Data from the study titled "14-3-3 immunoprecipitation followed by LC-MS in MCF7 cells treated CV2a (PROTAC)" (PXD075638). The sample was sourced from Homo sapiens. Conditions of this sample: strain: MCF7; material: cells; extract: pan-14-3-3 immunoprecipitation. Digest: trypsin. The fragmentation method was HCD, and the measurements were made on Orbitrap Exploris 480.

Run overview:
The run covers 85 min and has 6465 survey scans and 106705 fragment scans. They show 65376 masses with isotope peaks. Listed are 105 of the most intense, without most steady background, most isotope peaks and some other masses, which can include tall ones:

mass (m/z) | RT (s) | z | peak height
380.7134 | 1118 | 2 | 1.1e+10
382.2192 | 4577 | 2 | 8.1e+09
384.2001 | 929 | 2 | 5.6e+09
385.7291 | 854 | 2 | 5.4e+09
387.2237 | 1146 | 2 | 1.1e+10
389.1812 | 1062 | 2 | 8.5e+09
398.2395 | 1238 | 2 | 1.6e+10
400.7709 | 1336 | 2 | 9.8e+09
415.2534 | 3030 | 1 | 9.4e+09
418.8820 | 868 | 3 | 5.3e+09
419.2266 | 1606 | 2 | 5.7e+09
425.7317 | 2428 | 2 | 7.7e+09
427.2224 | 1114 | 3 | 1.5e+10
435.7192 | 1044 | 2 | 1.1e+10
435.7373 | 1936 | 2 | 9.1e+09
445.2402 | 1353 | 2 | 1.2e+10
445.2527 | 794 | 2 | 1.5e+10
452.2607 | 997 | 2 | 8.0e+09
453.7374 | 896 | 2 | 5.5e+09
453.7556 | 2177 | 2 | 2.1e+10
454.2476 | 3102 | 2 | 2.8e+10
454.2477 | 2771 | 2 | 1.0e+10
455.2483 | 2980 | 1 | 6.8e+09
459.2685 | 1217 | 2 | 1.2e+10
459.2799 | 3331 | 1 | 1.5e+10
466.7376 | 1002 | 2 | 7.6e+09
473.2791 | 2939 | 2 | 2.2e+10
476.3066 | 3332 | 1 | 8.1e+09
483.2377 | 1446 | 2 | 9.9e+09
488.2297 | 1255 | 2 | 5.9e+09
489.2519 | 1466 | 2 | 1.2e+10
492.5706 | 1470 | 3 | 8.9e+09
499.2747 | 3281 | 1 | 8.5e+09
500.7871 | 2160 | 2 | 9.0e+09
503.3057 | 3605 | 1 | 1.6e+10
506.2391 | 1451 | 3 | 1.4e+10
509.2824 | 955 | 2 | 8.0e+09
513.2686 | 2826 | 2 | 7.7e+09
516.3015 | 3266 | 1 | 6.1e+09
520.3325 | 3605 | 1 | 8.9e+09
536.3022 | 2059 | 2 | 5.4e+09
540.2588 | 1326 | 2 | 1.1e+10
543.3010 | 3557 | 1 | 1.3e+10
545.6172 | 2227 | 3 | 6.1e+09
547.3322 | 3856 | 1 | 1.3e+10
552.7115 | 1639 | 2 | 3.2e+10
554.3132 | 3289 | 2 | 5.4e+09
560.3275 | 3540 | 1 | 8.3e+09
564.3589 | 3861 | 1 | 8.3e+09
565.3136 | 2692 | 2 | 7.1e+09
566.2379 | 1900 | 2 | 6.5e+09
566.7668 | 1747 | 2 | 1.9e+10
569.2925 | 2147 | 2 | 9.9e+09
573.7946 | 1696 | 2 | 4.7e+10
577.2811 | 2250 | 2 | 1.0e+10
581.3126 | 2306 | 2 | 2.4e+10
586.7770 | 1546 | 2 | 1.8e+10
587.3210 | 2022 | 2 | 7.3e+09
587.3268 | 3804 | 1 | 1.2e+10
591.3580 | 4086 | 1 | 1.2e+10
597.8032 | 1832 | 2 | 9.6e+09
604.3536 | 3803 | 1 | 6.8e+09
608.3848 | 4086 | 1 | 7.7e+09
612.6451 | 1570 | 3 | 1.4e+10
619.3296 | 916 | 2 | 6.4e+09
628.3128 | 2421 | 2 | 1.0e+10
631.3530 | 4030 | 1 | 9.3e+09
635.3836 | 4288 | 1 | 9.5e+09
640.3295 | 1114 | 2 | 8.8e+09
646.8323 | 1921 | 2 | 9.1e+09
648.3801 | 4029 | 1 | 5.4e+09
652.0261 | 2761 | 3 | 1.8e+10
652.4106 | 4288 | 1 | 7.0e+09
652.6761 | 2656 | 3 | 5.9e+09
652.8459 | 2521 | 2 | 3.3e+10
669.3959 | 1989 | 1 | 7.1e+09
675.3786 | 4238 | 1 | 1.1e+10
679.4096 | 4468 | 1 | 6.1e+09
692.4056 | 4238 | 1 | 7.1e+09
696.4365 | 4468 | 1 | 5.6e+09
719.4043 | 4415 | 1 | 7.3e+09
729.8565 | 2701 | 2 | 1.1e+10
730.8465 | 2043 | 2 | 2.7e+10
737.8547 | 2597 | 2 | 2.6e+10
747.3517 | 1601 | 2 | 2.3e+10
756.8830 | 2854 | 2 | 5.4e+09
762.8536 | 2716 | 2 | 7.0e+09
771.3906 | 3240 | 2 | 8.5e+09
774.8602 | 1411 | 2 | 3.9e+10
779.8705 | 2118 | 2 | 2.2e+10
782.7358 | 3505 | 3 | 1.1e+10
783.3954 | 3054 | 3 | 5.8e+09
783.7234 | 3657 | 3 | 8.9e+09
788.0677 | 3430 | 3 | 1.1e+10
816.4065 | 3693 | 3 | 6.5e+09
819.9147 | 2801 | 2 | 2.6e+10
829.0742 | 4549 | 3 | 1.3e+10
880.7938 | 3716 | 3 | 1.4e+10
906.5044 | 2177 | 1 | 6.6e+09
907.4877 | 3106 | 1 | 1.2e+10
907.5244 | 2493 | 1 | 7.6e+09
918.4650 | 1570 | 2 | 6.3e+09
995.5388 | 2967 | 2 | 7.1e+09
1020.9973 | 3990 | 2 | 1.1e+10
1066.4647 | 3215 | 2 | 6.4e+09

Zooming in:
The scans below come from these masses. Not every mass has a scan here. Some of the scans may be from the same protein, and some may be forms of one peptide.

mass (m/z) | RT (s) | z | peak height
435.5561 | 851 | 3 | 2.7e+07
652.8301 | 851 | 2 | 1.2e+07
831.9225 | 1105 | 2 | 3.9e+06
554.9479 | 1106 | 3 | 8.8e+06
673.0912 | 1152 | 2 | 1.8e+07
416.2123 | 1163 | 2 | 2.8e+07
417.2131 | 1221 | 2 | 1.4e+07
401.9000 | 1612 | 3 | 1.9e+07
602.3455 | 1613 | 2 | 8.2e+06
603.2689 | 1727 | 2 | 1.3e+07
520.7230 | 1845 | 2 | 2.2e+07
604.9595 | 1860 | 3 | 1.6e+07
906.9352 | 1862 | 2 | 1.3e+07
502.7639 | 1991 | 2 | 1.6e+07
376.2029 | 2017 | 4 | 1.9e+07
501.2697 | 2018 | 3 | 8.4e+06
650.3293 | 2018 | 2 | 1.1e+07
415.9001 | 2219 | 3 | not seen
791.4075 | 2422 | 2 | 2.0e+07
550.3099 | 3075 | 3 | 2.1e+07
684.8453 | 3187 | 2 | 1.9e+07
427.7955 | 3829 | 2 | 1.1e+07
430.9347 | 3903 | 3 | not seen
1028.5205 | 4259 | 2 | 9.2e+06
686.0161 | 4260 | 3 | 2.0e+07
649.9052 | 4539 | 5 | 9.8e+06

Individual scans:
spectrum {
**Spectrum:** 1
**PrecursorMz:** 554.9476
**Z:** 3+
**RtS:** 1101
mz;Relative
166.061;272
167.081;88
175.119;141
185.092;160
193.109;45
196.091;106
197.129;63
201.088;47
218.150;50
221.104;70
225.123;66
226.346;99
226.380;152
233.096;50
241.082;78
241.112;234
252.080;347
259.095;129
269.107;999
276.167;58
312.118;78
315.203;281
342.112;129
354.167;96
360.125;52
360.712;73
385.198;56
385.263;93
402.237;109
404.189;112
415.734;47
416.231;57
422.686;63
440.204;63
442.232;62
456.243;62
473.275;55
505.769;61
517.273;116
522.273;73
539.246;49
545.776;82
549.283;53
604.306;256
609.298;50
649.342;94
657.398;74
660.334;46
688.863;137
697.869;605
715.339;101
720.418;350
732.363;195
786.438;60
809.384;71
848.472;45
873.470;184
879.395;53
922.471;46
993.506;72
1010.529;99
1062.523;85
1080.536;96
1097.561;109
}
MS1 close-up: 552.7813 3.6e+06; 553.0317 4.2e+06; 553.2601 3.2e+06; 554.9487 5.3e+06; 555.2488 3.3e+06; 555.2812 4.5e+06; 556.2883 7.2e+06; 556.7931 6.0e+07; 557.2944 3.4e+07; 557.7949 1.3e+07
Match: MHPSLSHSEALASPAK (high)
Protein: Rapamycin-insensitive companion of mTOR (RICTOR, Q6R327)
Peak assignments:
internal PS-H2O 167.081
internal PS 185.092
y4-NH3++ 193.109
internal EA 201.088
y2 218.150
a2 241.112
b2 269.107
y3 315.203
y4 402.237
y5-NH3 456.243
y5 473.275
y10++ 505.769
b10++ 539.246
y11++ 549.283
internal PSLSHS 609.298
y13++ 649.342
y7 657.398
y14-H2O++ 688.863
y14++ 697.869
y8 786.438
y9 873.470
y10-NH3 993.506
y10 1010.529
y11-NH3 1080.536
y11 1097.561

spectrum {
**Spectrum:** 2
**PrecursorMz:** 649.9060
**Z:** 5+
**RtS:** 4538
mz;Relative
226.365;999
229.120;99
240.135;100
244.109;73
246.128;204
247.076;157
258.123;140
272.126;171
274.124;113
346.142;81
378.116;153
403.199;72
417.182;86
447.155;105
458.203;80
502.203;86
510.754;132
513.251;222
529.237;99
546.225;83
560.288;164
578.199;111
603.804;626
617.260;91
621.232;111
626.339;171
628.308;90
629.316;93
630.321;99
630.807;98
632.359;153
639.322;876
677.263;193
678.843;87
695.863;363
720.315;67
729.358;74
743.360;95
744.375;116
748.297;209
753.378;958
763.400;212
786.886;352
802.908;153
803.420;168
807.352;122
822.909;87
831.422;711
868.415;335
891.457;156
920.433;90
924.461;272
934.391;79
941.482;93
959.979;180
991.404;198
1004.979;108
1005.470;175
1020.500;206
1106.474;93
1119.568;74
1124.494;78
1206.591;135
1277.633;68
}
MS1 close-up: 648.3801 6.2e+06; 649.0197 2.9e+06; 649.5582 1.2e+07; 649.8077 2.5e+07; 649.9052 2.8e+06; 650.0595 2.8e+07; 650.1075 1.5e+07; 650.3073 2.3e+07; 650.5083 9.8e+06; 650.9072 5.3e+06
Match: EKYPQTFDDIC(+57.02)LYSEVSHLLSHC(+57.02)TFR (fairly high)
Protein: Rapamycin-insensitive companion of mTOR (RICTOR, Q6R327)
Peak assignments:
b2-H2O 240.135
b3-H2O 403.199
b5-H2O 628.308
y10++ 629.316
y11++ 678.843
y5 720.315
b6-H2O 729.358
y12++ 743.360
y13++ 786.886
y6 807.352
y14++ 868.415
y7 920.433
y16++ 1004.979
b9-H2O 1106.474
b9 1124.494
Apparently also in the isolation window: AEMDMVAWGVDLASVEQHINSHR [z=4] - b4 447.155, y4 513.251, y5 626.339, b6 677.263, b7 748.297, y6 763.400, y7 891.457, b9 991.404, y8 1020.500, y9 1119.568, y10 1206.591, y11 1277.633

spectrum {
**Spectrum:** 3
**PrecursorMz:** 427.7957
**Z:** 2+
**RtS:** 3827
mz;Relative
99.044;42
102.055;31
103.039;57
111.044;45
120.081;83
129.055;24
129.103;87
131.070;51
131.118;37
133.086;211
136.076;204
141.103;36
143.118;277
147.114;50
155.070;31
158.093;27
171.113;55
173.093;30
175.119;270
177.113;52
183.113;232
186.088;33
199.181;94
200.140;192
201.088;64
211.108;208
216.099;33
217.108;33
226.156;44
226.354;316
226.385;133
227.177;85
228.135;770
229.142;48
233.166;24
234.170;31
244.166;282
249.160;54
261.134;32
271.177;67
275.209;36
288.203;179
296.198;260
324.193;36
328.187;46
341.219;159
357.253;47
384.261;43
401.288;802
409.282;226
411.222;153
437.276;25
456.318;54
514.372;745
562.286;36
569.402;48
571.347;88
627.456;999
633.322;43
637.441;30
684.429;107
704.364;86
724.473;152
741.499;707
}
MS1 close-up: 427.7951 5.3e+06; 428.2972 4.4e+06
Match: LNLLLLR (fairly high)
Peak assignments:
y1-NH3 158.093
y1 175.119
internal LL-CO 199.181
a2 200.140
b2-NH3 211.108
internal LL 227.177
b2 228.135
y2-NH3 271.177
y2 288.203
b3-NH3 324.193
b3 341.219
y3-NH3 384.261
y3 401.288
b4-NH3 437.276
y4 514.372
y5 627.456
y6-NH3 724.473
y6 741.499

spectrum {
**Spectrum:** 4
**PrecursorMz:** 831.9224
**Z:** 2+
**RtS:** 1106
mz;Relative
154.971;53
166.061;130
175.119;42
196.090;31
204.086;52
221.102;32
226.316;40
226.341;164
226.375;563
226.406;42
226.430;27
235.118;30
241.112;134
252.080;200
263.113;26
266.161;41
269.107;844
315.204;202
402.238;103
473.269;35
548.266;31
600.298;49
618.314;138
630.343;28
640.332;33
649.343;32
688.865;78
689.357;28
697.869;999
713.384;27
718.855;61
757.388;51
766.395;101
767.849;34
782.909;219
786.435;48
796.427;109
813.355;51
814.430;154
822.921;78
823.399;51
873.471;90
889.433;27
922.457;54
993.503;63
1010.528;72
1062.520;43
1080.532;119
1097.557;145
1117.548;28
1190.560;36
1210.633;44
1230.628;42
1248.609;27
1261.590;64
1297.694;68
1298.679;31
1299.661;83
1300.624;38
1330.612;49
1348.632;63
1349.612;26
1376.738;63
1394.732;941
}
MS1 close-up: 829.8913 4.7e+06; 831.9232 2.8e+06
The same neutral mass as scan 1, in a different charge state and at about the same time. Recurring here: scan 1's y4, y5, y8, y9, y10, y11, y13++ and y14++.
Match: MHPSLSHSEALASPAK (fairly high)
Protein: Rapamycin-insensitive companion of mTOR (RICTOR, Q6R327)
Peak assignments:
internal HP 235.118
a2 241.112
b2 269.107
y3 315.204
y4 402.238
y5 473.269
b5-H2O 548.266
y13-H2O++ 640.332
y13++ 649.343
y14-H2O++ 688.865
y14-NH3++ 689.357
y14++ 697.869
y15-H2O++ 757.388
y15++ 766.395
y8 786.435
p-H2O++ 822.921
p-NH3++ 823.399
y9 873.471
y10-NH3 993.503
y10 1010.528
y11-NH3 1080.532
y11 1097.557
b11 1190.560
y12 1210.633
b12 1261.590
y13 1297.694
b13-H2O 1330.612
b13 1348.632
y14-H2O 1376.738
y14 1394.732

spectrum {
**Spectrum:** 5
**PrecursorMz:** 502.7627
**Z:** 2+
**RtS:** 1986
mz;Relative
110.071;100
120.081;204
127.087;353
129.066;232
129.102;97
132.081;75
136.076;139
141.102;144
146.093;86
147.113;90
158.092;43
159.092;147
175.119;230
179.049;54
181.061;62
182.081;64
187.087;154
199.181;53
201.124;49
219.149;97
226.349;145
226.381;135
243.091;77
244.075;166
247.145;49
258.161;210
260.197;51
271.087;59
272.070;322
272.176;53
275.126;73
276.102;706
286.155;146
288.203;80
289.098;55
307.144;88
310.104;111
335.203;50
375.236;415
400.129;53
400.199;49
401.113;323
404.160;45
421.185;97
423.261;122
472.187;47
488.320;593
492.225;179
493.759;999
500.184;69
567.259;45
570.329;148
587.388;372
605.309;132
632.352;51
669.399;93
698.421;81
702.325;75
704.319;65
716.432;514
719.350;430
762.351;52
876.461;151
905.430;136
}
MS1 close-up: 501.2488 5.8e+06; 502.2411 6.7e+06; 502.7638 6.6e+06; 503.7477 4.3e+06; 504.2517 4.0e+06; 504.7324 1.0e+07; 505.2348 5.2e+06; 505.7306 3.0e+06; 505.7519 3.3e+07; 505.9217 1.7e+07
Match: QC(+57.02)EVLSIR (high)
Protein: Rapamycin-insensitive companion of mTOR (RICTOR, Q6R327)
Peak assignments:
y1-NH3 158.092
y1 175.119
internal LS 201.124
b2-H2O 271.087
b2-NH3 272.070
y2 288.203
b2 289.098
y3 375.236
b3-H2O 400.129
b3-NH3 401.113
y4 488.320
p-H2O++ 493.759
b4-NH3 500.184
y5 587.388
y6-H2O 698.421
y6 716.432
y7 876.461

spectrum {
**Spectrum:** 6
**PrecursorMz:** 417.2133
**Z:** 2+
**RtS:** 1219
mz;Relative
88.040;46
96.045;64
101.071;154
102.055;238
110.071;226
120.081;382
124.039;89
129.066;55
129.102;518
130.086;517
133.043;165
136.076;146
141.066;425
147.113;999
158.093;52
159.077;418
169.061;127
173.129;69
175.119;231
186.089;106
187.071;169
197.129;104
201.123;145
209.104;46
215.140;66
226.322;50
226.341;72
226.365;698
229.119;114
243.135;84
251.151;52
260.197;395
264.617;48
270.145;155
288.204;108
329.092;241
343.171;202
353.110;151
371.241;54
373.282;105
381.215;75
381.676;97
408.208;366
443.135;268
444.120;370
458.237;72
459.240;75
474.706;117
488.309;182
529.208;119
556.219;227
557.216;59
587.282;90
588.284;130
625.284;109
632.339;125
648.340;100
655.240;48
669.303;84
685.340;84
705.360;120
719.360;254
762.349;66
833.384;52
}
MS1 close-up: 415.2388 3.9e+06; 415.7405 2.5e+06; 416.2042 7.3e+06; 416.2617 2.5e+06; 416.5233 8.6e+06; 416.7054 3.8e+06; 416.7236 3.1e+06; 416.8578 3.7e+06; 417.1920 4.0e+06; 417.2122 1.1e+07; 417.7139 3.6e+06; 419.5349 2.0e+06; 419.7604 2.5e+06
Match: QGC(+57.02)DILK (high)
Protein: Rapamycin-insensitive companion of mTOR (RICTOR, Q6R327)
Peak assignments:
Imm-D 88.040
a1 101.071
y1-H2O 129.102
y1-NH3 130.086
Imm-C(cam) 133.043
y1 147.113
a2 158.093
b2-NH3 169.061
b2 186.089
y2 260.197
b3-NH3 329.092
y3 373.282
p-H2O++ 408.208
b4-H2O 443.135
b4-NH3 444.120
y4 488.309
b5-H2O 556.219
y5 648.340
b6-H2O 669.303
y6 705.360

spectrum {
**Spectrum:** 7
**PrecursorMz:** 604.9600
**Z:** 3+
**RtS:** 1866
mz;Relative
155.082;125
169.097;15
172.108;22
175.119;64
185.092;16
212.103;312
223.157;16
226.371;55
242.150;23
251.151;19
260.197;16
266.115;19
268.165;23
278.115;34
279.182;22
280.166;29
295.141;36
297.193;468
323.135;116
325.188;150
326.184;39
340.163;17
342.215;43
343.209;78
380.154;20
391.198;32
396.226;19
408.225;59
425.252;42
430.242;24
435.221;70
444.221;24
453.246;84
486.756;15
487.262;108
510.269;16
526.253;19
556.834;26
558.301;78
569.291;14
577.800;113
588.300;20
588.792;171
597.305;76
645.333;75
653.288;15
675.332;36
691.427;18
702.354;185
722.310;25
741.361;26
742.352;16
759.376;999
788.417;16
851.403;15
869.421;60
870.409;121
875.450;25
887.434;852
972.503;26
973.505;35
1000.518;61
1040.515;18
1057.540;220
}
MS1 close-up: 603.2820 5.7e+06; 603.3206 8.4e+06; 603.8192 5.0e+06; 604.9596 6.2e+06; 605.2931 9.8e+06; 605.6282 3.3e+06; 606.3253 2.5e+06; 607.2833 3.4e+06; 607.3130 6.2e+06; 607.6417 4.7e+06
Match: HIEDTGSTPSIGENDLK (fairly high)
Protein: Rapamycin-insensitive companion of mTOR (RICTOR, Q6R327)
Peak assignments:
a2 223.157
b2 251.151
y2 260.197
y9++ 486.756
b6 653.288
y6 675.332
b7-H2O 722.310
y7 788.417
y8 875.450
y9 972.503

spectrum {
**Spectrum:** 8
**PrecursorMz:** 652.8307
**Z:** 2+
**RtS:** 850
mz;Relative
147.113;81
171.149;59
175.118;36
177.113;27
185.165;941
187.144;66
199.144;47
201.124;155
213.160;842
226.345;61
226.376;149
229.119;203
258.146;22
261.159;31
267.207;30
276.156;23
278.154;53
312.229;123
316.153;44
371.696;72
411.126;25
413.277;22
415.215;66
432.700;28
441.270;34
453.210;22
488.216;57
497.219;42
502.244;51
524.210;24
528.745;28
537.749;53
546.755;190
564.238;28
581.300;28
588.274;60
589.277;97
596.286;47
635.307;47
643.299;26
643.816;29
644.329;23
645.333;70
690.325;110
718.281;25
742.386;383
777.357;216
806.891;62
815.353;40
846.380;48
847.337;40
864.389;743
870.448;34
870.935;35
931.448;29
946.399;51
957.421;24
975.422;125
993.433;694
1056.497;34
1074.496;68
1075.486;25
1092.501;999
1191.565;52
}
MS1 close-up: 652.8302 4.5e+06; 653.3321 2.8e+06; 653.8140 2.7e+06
Match: LVVESSTSSHMK (high)
Protein: Rapamycin-insensitive companion of mTOR (RICTOR, Q6R327)
Peak assignments:
y1 147.113
internal VV-CO 171.149
a2 185.165
internal VV 199.144
internal VE-CO 201.124
b2 213.160
internal VE 229.119
y2 278.154
b3 312.229
internal VES 316.153
a4 413.277
y3 415.215
y8++ 432.700
b4 441.270
y9-H2O++ 488.216
y9++ 497.219
y4 502.244
y10-H2O++ 537.749
y10++ 546.755
y5 589.277
y11++ 596.286
y6 690.325
y7 777.357
y8-H2O 846.380
y8 864.389
y9-H2O 975.422
y9 993.433
y10-H2O 1074.496
y10 1092.501
y11 1191.565
Apparently also in the isolation window: FSSNQPPAAGSSR [z=2] - y1 175.118, b5 564.238, y7 645.333, y8 742.386, y9 870.448

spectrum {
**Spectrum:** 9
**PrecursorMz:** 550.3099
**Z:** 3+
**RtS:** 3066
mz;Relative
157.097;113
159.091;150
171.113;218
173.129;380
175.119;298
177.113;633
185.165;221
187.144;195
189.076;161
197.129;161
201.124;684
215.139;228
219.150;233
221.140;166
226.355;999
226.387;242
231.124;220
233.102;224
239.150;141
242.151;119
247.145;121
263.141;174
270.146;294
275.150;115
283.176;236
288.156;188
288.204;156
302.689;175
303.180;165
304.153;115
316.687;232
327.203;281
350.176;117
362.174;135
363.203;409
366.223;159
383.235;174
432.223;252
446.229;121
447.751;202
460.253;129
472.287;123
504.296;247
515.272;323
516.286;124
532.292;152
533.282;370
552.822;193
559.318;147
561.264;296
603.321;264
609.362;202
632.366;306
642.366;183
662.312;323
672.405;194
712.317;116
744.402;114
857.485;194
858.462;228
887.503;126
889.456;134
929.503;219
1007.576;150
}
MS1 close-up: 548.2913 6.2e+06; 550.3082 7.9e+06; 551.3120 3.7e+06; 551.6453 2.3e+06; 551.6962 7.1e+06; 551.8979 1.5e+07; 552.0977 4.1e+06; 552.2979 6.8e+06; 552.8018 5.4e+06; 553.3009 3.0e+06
Match: LQRPHVYLPIHLY (fairly high)
Protein: Rapamycin-insensitive companion of mTOR (RICTOR, Q6R327)
Peak assignments:
b4-H2O++ 239.150
b2 242.151
b5++ 316.687
b6++ 366.223
y3 432.223
b7++ 447.751
b8++ 504.296
b9++ 552.822
b10++ 609.362
b5 632.366
y5 642.366
b8 1007.576

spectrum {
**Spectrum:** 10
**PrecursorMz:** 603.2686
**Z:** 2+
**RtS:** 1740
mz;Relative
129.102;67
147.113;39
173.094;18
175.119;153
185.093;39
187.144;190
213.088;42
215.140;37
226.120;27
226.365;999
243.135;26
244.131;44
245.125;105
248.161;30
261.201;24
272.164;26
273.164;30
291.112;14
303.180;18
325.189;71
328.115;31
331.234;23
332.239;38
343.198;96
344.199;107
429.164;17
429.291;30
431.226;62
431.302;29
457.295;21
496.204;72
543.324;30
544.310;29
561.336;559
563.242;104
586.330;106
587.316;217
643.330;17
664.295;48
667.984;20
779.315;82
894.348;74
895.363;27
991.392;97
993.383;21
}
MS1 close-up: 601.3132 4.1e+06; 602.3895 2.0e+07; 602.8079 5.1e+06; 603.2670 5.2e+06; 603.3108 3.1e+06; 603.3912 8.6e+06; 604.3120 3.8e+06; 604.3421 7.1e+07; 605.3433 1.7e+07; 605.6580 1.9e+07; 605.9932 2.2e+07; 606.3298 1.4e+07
Match: TIPDDTPMC(+57.02)R (high)
Protein: Rapamycin-insensitive companion of mTOR (RICTOR, Q6R327)
Peak assignments:
y1 175.119
a2 187.144
b2 215.140
internal PDD 328.115
internal PDDT 429.164
y8++ 496.204
y4 563.242
y5 664.295
y6 779.315
y7 894.348
y8 991.392

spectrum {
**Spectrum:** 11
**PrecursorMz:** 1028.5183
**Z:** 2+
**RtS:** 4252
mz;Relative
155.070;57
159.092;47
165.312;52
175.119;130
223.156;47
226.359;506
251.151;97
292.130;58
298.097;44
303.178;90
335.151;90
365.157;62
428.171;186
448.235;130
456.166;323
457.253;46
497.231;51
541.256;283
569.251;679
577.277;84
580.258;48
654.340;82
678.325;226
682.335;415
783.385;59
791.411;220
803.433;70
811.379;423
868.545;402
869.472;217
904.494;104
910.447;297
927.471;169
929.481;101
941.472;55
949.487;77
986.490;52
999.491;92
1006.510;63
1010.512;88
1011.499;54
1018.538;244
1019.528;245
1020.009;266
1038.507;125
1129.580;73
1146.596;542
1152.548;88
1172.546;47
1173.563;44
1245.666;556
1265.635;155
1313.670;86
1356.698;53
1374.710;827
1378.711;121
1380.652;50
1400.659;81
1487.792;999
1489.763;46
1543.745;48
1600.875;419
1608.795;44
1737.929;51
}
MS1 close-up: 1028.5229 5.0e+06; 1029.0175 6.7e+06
Match: TGC(+57.02)HLLEVQNIITELC(+57.02)R (high)
Protein: Rapamycin-insensitive companion of mTOR (RICTOR, Q6R327)
Peak assignments:
y1 175.119
internal HL-CO 223.156
internal HL 251.151
internal C(+57.02)H 298.097
y2 335.151
a4 428.171
y3 448.235
b4 456.166
a5 541.256
b5 569.251
y4 577.277
a6 654.340
y5 678.325
b6 682.335
a7 783.385
y6 791.411
b7 811.379
y14++ 869.472
y7 904.494
b8 910.447
b16++ 941.472
y15++ 949.487
a9 1010.512
y8 1018.538
p-NH3++ 1020.009
b9 1038.507
y9-NH3 1129.580
y9 1146.596
b10 1152.548
y10 1245.666
b11 1265.635
y11-H2O 1356.698
y11 1374.710
b12 1378.711
y12 1487.792
y13 1600.875
b14 1608.795
y14 1737.929

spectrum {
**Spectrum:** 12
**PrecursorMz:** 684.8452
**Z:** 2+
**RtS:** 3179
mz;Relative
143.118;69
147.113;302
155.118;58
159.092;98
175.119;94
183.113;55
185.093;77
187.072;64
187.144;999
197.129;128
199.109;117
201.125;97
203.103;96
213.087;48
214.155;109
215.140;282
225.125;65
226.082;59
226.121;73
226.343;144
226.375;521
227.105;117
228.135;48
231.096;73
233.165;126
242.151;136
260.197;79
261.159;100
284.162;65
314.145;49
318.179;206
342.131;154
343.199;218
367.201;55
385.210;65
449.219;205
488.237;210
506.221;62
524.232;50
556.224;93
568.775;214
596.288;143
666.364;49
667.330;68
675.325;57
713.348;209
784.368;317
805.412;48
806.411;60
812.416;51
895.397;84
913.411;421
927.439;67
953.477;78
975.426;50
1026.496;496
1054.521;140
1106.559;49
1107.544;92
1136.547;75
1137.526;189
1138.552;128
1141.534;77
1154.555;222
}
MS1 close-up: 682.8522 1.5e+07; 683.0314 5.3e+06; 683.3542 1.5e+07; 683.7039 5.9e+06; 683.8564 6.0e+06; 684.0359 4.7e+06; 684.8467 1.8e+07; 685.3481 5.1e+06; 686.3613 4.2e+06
Match: TLQLETSFMGNK (high)
Protein: Rapamycin-insensitive companion of mTOR (RICTOR, Q6R327)
Peak assignments:
y1 147.113
a2 187.144
b2-H2O 197.129
internal ET-CO 203.103
internal ET-H2O 213.087
internal LQ-CO 214.155
b2 215.140
internal ET 231.096
internal LQ 242.151
y2 261.159
y3 318.179
b3 343.199
y4 449.219
y10-H2O++ 568.775
y5 596.288
y7 784.368
y8-H2O 895.397
y8 913.411
y9 1026.496
y10-H2O 1136.547
y10-NH3 1137.526
y10 1154.555

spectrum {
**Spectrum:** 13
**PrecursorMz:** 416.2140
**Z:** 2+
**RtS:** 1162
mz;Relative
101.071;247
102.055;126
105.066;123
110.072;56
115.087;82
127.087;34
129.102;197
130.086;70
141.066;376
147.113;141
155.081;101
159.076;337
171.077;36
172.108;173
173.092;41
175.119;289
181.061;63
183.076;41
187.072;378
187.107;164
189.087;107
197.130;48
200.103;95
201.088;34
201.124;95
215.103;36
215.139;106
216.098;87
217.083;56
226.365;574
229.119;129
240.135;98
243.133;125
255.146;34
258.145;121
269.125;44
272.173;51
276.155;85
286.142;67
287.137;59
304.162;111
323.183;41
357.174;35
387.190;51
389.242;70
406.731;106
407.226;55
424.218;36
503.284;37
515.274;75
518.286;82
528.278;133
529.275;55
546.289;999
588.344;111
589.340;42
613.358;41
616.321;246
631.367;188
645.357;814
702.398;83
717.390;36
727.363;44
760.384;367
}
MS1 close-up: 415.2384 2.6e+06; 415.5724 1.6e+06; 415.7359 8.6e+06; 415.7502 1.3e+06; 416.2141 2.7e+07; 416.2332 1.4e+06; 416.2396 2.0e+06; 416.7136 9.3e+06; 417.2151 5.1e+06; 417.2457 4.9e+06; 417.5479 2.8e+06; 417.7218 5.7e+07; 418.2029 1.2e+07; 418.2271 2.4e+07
Match: ADVELER (medium)
Protein: Rapamycin-insensitive companion of mTOR (RICTOR, Q6R327), if the peptide is right
Peak assignments:
Imm-E 102.055
a2 159.076
y1 175.119
b2 187.072
internal DV-CO 187.107
internal VE-CO 201.124
internal DV 215.103
internal EL-CO 215.139
internal VE 229.119
internal EL 243.133
a3 258.145
b3 286.142
y2-NH3 287.137
y2 304.162
y5++ 323.183
y4-H2O 528.278
y4 546.289
y5 645.357
y6 760.384

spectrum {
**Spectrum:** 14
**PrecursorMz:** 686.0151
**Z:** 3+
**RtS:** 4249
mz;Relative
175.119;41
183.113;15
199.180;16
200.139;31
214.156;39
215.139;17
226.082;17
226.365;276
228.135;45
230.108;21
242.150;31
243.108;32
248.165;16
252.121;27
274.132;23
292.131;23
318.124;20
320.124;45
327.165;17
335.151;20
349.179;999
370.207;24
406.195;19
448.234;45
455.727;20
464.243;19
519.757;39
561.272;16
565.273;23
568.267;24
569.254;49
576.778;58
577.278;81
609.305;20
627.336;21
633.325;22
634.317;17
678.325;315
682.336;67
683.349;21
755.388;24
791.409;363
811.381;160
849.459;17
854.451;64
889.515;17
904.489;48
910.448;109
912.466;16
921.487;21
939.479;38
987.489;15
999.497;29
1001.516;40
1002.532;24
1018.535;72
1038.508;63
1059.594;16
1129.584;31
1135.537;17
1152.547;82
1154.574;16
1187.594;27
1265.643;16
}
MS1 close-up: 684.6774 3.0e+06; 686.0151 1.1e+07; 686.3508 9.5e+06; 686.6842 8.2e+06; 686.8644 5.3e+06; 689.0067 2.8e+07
The same neutral mass as scan 11, in a different charge state and at about the same time. Shared peaks include scan 11's y1, y2, y3, y4, y5, y6, y7 and y8.
Match: TGC(+57.02)HLLEVQNIITELC(+57.02)R (high)
Protein: Rapamycin-insensitive companion of mTOR (RICTOR, Q6R327)
Peak assignments:
y1 175.119
internal VQ-CO 200.139
internal IT 215.139
internal VQ 228.135
internal QN 243.108
y2-NH3 318.124
y2 335.151
b7++ 406.195
y3 448.234
b8++ 455.727
b9++ 519.757
b10-NH3++ 568.267
b5 569.254
b10++ 576.778
y4 577.278
b11++ 633.325
y5 678.325
b6 682.336
y6 791.409
b7 811.381
y7 904.489
b8 910.448
y8-NH3 1001.516
y8 1018.535
b9 1038.508
b10 1152.547
b11 1265.643

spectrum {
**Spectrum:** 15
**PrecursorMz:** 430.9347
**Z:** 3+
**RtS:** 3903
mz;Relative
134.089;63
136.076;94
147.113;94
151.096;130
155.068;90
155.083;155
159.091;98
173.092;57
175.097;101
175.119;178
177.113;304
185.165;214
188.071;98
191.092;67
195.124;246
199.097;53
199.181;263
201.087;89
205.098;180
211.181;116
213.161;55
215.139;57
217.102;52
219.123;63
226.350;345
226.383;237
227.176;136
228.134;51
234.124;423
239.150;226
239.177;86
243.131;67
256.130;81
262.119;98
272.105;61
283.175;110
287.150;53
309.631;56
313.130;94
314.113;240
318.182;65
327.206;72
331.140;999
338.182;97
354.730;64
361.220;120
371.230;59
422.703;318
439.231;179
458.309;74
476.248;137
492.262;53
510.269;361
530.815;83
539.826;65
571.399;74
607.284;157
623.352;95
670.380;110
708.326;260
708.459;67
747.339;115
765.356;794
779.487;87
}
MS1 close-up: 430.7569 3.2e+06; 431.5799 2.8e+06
Match: LVEAVAHILGIR (medium)
Protein: Fatty acid synthase (FASN, P49327), if the peptide is right
Peak assignments:
y1 175.119
a2 185.165
b2 213.161
y6++ 354.730
y4 458.309
y10-H2O++ 530.815
y10++ 539.826
y5 571.399
y6 708.459
y7 779.487

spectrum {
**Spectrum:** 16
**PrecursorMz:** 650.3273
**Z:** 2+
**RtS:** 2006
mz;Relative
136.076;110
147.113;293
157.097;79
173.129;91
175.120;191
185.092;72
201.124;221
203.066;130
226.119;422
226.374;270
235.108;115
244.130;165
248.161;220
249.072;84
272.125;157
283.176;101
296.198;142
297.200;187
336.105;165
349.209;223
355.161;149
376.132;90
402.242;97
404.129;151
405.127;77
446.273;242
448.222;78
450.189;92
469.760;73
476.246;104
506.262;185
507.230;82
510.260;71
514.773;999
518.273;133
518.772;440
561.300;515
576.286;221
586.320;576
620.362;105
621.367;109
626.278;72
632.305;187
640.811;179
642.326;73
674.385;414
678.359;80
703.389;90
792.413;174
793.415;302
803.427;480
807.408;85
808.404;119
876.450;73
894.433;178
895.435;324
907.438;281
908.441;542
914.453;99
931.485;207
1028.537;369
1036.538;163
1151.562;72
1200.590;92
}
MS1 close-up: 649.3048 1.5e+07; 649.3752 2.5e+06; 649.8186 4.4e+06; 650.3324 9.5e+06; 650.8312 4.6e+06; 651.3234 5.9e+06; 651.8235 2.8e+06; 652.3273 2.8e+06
Match: VGDPQELN(+0.98)GITR (high)
Protein: Fatty acid synthase (FASN, P49327)
Peak assignments:
b2 157.097
y1 175.120
a3 244.130
b3 272.125
internal PQE 355.161
y4 446.273
y9-NH3++ 506.262
y9++ 514.773
y5 561.300
b6 626.278
y6 674.385
y7 803.427
y8-NH3 914.453
y8 931.485
y9 1028.537
y11 1200.590

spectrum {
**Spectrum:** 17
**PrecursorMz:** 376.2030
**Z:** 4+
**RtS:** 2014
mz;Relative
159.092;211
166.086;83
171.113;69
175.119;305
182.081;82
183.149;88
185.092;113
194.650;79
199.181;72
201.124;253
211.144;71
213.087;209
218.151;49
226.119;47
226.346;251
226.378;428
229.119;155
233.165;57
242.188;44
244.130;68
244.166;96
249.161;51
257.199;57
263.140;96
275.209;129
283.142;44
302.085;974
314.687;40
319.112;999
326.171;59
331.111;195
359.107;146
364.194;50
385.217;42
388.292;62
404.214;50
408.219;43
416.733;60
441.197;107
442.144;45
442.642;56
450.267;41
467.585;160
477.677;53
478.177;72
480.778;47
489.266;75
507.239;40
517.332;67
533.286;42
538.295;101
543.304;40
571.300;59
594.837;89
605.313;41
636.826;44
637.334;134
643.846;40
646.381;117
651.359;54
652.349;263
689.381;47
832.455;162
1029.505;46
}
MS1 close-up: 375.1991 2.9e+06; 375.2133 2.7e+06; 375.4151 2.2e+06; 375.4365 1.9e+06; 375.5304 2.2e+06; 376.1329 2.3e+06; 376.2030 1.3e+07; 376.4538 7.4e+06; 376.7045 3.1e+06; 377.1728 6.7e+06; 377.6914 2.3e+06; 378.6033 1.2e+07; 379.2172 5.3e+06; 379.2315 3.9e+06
Match: TPDLDKWEEIKK (high)
Protein: Rapamycin-insensitive companion of mTOR (RICTOR, Q6R327)
Peak assignments:
Imm-W 159.092
a2 171.113
y3++ 194.650
y2-H2O 257.199
y2 275.209
y5-H2O++ 314.687
internal PDL 326.171
y3 388.292
y6-NH3++ 408.219
y6++ 416.733
internal PDLD 441.197
y11+++ 467.585
y7++ 480.778
y4 517.332
y8++ 538.295
y9++ 594.837
y5 646.381
y10++ 652.349
y6 832.455

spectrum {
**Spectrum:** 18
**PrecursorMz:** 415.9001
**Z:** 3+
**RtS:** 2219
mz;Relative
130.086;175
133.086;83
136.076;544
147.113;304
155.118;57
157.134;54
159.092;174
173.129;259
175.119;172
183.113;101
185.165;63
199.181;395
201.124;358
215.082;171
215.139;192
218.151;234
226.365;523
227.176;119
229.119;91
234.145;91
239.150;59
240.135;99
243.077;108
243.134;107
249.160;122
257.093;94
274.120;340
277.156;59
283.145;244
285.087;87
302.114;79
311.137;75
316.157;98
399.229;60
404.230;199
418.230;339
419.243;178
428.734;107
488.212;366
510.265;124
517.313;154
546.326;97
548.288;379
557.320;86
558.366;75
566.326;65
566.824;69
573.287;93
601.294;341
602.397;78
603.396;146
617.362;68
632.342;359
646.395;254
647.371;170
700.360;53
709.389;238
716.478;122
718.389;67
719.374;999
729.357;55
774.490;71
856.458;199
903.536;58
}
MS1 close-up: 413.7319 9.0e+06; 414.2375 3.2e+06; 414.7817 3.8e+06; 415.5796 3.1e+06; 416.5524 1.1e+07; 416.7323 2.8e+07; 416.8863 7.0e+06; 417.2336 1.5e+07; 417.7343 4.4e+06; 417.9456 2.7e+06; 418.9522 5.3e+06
Match: LLYFYKPSSK (high)
Protein: Rapamycin-insensitive companion of mTOR (RICTOR, Q6R327)
Peak assignments:
y1-NH3 130.086
Imm-Y 136.076
y1 147.113
a2 199.181
b2 227.176
y2 234.145
y4 418.230
y7++ 428.734
y8++ 510.265
y5 546.326
y6 709.389
y7 856.458
Apparently also in the isolation window: SRDEIVEMIR [z=3] - y1 175.119, y3 419.243, b4 488.212, y4 548.288, b5 601.294, b6 700.360

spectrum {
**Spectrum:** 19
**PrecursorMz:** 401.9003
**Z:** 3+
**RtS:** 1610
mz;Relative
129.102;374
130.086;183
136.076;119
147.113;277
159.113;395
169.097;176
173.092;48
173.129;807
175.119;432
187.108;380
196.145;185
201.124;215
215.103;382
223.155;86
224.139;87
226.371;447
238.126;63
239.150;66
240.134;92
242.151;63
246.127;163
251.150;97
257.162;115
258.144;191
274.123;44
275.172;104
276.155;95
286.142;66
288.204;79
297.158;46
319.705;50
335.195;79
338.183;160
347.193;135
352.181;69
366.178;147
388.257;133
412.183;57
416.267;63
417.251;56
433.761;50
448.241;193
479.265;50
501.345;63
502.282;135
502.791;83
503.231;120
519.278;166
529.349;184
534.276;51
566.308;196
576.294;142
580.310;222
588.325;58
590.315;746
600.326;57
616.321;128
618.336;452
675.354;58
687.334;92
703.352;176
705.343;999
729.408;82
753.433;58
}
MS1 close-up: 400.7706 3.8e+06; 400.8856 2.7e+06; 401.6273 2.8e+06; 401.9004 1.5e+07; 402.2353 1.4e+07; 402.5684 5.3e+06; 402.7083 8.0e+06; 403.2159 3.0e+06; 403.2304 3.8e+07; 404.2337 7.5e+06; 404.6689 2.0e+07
Match: SLHLDHIIQK (high)
Protein: Rapamycin-insensitive companion of mTOR (RICTOR, Q6R327)
Peak assignments:
y1-H2O 129.102
y1-NH3 130.086
y1 147.113
a2 173.129
b2 201.124
y2-H2O 257.162
y2-NH3 258.144
y2 275.172
y5++ 319.705
y8+++ 335.195
b3 338.183
b6++ 352.181
internal HLD 366.178
y3 388.257
y7++ 433.761
internal LHLD 479.265
y4 501.345
y8++ 502.282
b6 703.352
y6 753.433

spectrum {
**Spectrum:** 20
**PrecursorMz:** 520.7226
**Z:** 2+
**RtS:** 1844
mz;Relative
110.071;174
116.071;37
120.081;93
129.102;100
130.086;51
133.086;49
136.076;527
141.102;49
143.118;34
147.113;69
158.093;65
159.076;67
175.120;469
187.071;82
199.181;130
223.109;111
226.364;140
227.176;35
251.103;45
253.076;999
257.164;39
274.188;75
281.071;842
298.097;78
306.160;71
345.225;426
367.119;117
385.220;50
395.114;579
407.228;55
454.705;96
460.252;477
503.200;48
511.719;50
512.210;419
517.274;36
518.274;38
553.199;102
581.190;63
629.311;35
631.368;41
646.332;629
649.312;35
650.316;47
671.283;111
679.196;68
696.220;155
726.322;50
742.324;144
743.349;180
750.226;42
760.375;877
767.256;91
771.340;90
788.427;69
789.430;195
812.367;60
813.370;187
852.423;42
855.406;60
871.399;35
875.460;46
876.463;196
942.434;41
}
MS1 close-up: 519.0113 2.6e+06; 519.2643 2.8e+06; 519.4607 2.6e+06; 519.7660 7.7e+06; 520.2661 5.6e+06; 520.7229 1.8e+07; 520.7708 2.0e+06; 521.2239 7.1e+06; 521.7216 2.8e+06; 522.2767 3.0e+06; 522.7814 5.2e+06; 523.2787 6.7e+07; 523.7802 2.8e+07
Match: C(+39.99)HNWDAVR (medium)
Protein: Rapamycin-insensitive companion of mTOR (RICTOR, Q6R327), if the peptide is right
Peak assignments:
Imm-H 110.071
y1-NH3 158.093
internal DA-CO 159.076
y1 175.120
internal DA 187.071
a2 253.076
y2-NH3 257.164
y2 274.188
b2 281.071
y3 345.225
a3 367.119
b3 395.114
y4 460.252
p-H2O++ 511.719
p-NH3++ 512.210
a4 553.199
b4 581.190
y5-NH3 629.311
y5 646.332
b5-NH3 679.196
b5 696.220
y6-NH3 743.349
b6-NH3 750.226
y6 760.375
b6 767.256

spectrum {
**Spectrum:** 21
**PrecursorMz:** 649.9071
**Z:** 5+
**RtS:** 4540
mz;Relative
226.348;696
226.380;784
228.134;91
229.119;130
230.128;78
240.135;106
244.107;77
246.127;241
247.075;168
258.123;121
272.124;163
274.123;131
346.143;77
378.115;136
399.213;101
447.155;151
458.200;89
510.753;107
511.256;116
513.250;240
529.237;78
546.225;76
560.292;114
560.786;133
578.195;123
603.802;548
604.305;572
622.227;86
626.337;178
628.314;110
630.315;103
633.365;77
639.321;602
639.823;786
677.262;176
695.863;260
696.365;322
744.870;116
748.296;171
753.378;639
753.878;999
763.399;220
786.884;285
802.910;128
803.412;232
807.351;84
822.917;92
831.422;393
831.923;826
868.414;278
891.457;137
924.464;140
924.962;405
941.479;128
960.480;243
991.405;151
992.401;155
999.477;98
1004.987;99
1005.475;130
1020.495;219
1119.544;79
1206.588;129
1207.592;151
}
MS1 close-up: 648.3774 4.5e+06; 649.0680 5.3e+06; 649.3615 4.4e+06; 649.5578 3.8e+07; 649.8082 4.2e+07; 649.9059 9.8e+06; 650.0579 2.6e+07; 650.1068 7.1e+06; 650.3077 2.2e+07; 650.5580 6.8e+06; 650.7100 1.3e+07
Same precursor as scan 2 and at about the same time. The peaks in common include that scan's y6, y13++, y14++ and y16++.
Match: EKYPQTFDDIC(+57.02)LYSEVSHLLSHC(+57.02)TFR (low)
Protein: Rapamycin-insensitive companion of mTOR (RICTOR, Q6R327), if the peptide is right
Peak assignments:
b2-H2O 240.135
b5-H2O 628.314
y13++ 786.884
y6 807.351
y14++ 868.414
y15++ 924.962
y16++ 1004.987
Apparently also in the isolation window: AEMDMVAWGVDLASVEQHINSHR [z=4] - y3 399.213, b4 447.155, y4 513.250, b5 578.195, y5 626.337, b6 677.262, y6 763.399, y7 891.457, b9 991.405, y8 1020.495

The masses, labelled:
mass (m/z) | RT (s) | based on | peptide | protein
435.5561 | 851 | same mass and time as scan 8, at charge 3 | LVVESSTSSHMK | RICTOR
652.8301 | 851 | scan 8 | LVVESSTSSHMK | RICTOR
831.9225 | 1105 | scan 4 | MHPSLSHSEALASPAK | RICTOR
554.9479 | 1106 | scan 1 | MHPSLSHSEALASPAK | RICTOR
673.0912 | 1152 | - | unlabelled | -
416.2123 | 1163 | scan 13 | ADVELER (uncertain) | RICTOR, if the peptide is right
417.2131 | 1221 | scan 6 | QGC(+57.02)DILK | RICTOR
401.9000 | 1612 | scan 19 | SLHLDHIIQK | RICTOR
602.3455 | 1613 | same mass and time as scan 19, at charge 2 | SLHLDHIIQK | RICTOR
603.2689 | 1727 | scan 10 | TIPDDTPMC(+57.02)R | RICTOR
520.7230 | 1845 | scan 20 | C(+39.99)HNWDAVR (uncertain) | RICTOR, if the peptide is right
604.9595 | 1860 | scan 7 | HIEDTGSTPSIGENDLK | RICTOR
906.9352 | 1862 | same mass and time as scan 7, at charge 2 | HIEDTGSTPSIGENDLK | RICTOR
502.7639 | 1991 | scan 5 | QC(+57.02)EVLSIR | RICTOR
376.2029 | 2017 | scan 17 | TPDLDKWEEIKK | RICTOR
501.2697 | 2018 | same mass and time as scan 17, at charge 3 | TPDLDKWEEIKK | RICTOR
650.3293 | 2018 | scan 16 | VGDPQELN(+0.98)GITR | FASN
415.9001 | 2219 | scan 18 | LLYFYKPSSK | RICTOR
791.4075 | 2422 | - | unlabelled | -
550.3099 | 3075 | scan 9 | LQRPHVYLPIHLY | RICTOR
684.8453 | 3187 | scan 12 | TLQLETSFMGNK | RICTOR
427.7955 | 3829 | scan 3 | LNLLLLR | -
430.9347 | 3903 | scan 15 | LVEAVAHILGIR (uncertain) | FASN, if the peptide is right
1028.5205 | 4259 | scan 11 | TGC(+57.02)HLLEVQNIITELC(+57.02)R | RICTOR
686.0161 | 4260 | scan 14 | TGC(+57.02)HLLEVQNIITELC(+57.02)R | RICTOR
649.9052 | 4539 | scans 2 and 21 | EKYPQTFDDIC(+57.02)LYSEVSHLLSHC(+57.02)TFR | RICTOR

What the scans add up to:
- Scans 1, 2, 4, 5, 6, 7, 8, 9, 10, 11, 12, 14, 17, 18 and 19: 13 peptides of Rapamycin-insensitive companion of mTOR (RICTOR, Q6R327). These scans cover residues 491-500, 577-586, 871-883, 891-907, 911-922, 958-965, 980-986, 1156-1184, 1203-1214, 1341-1356, 1600-1609 and 1641-1666 of its 1708 residues. Scans 13, 20 and 21 may belong here too.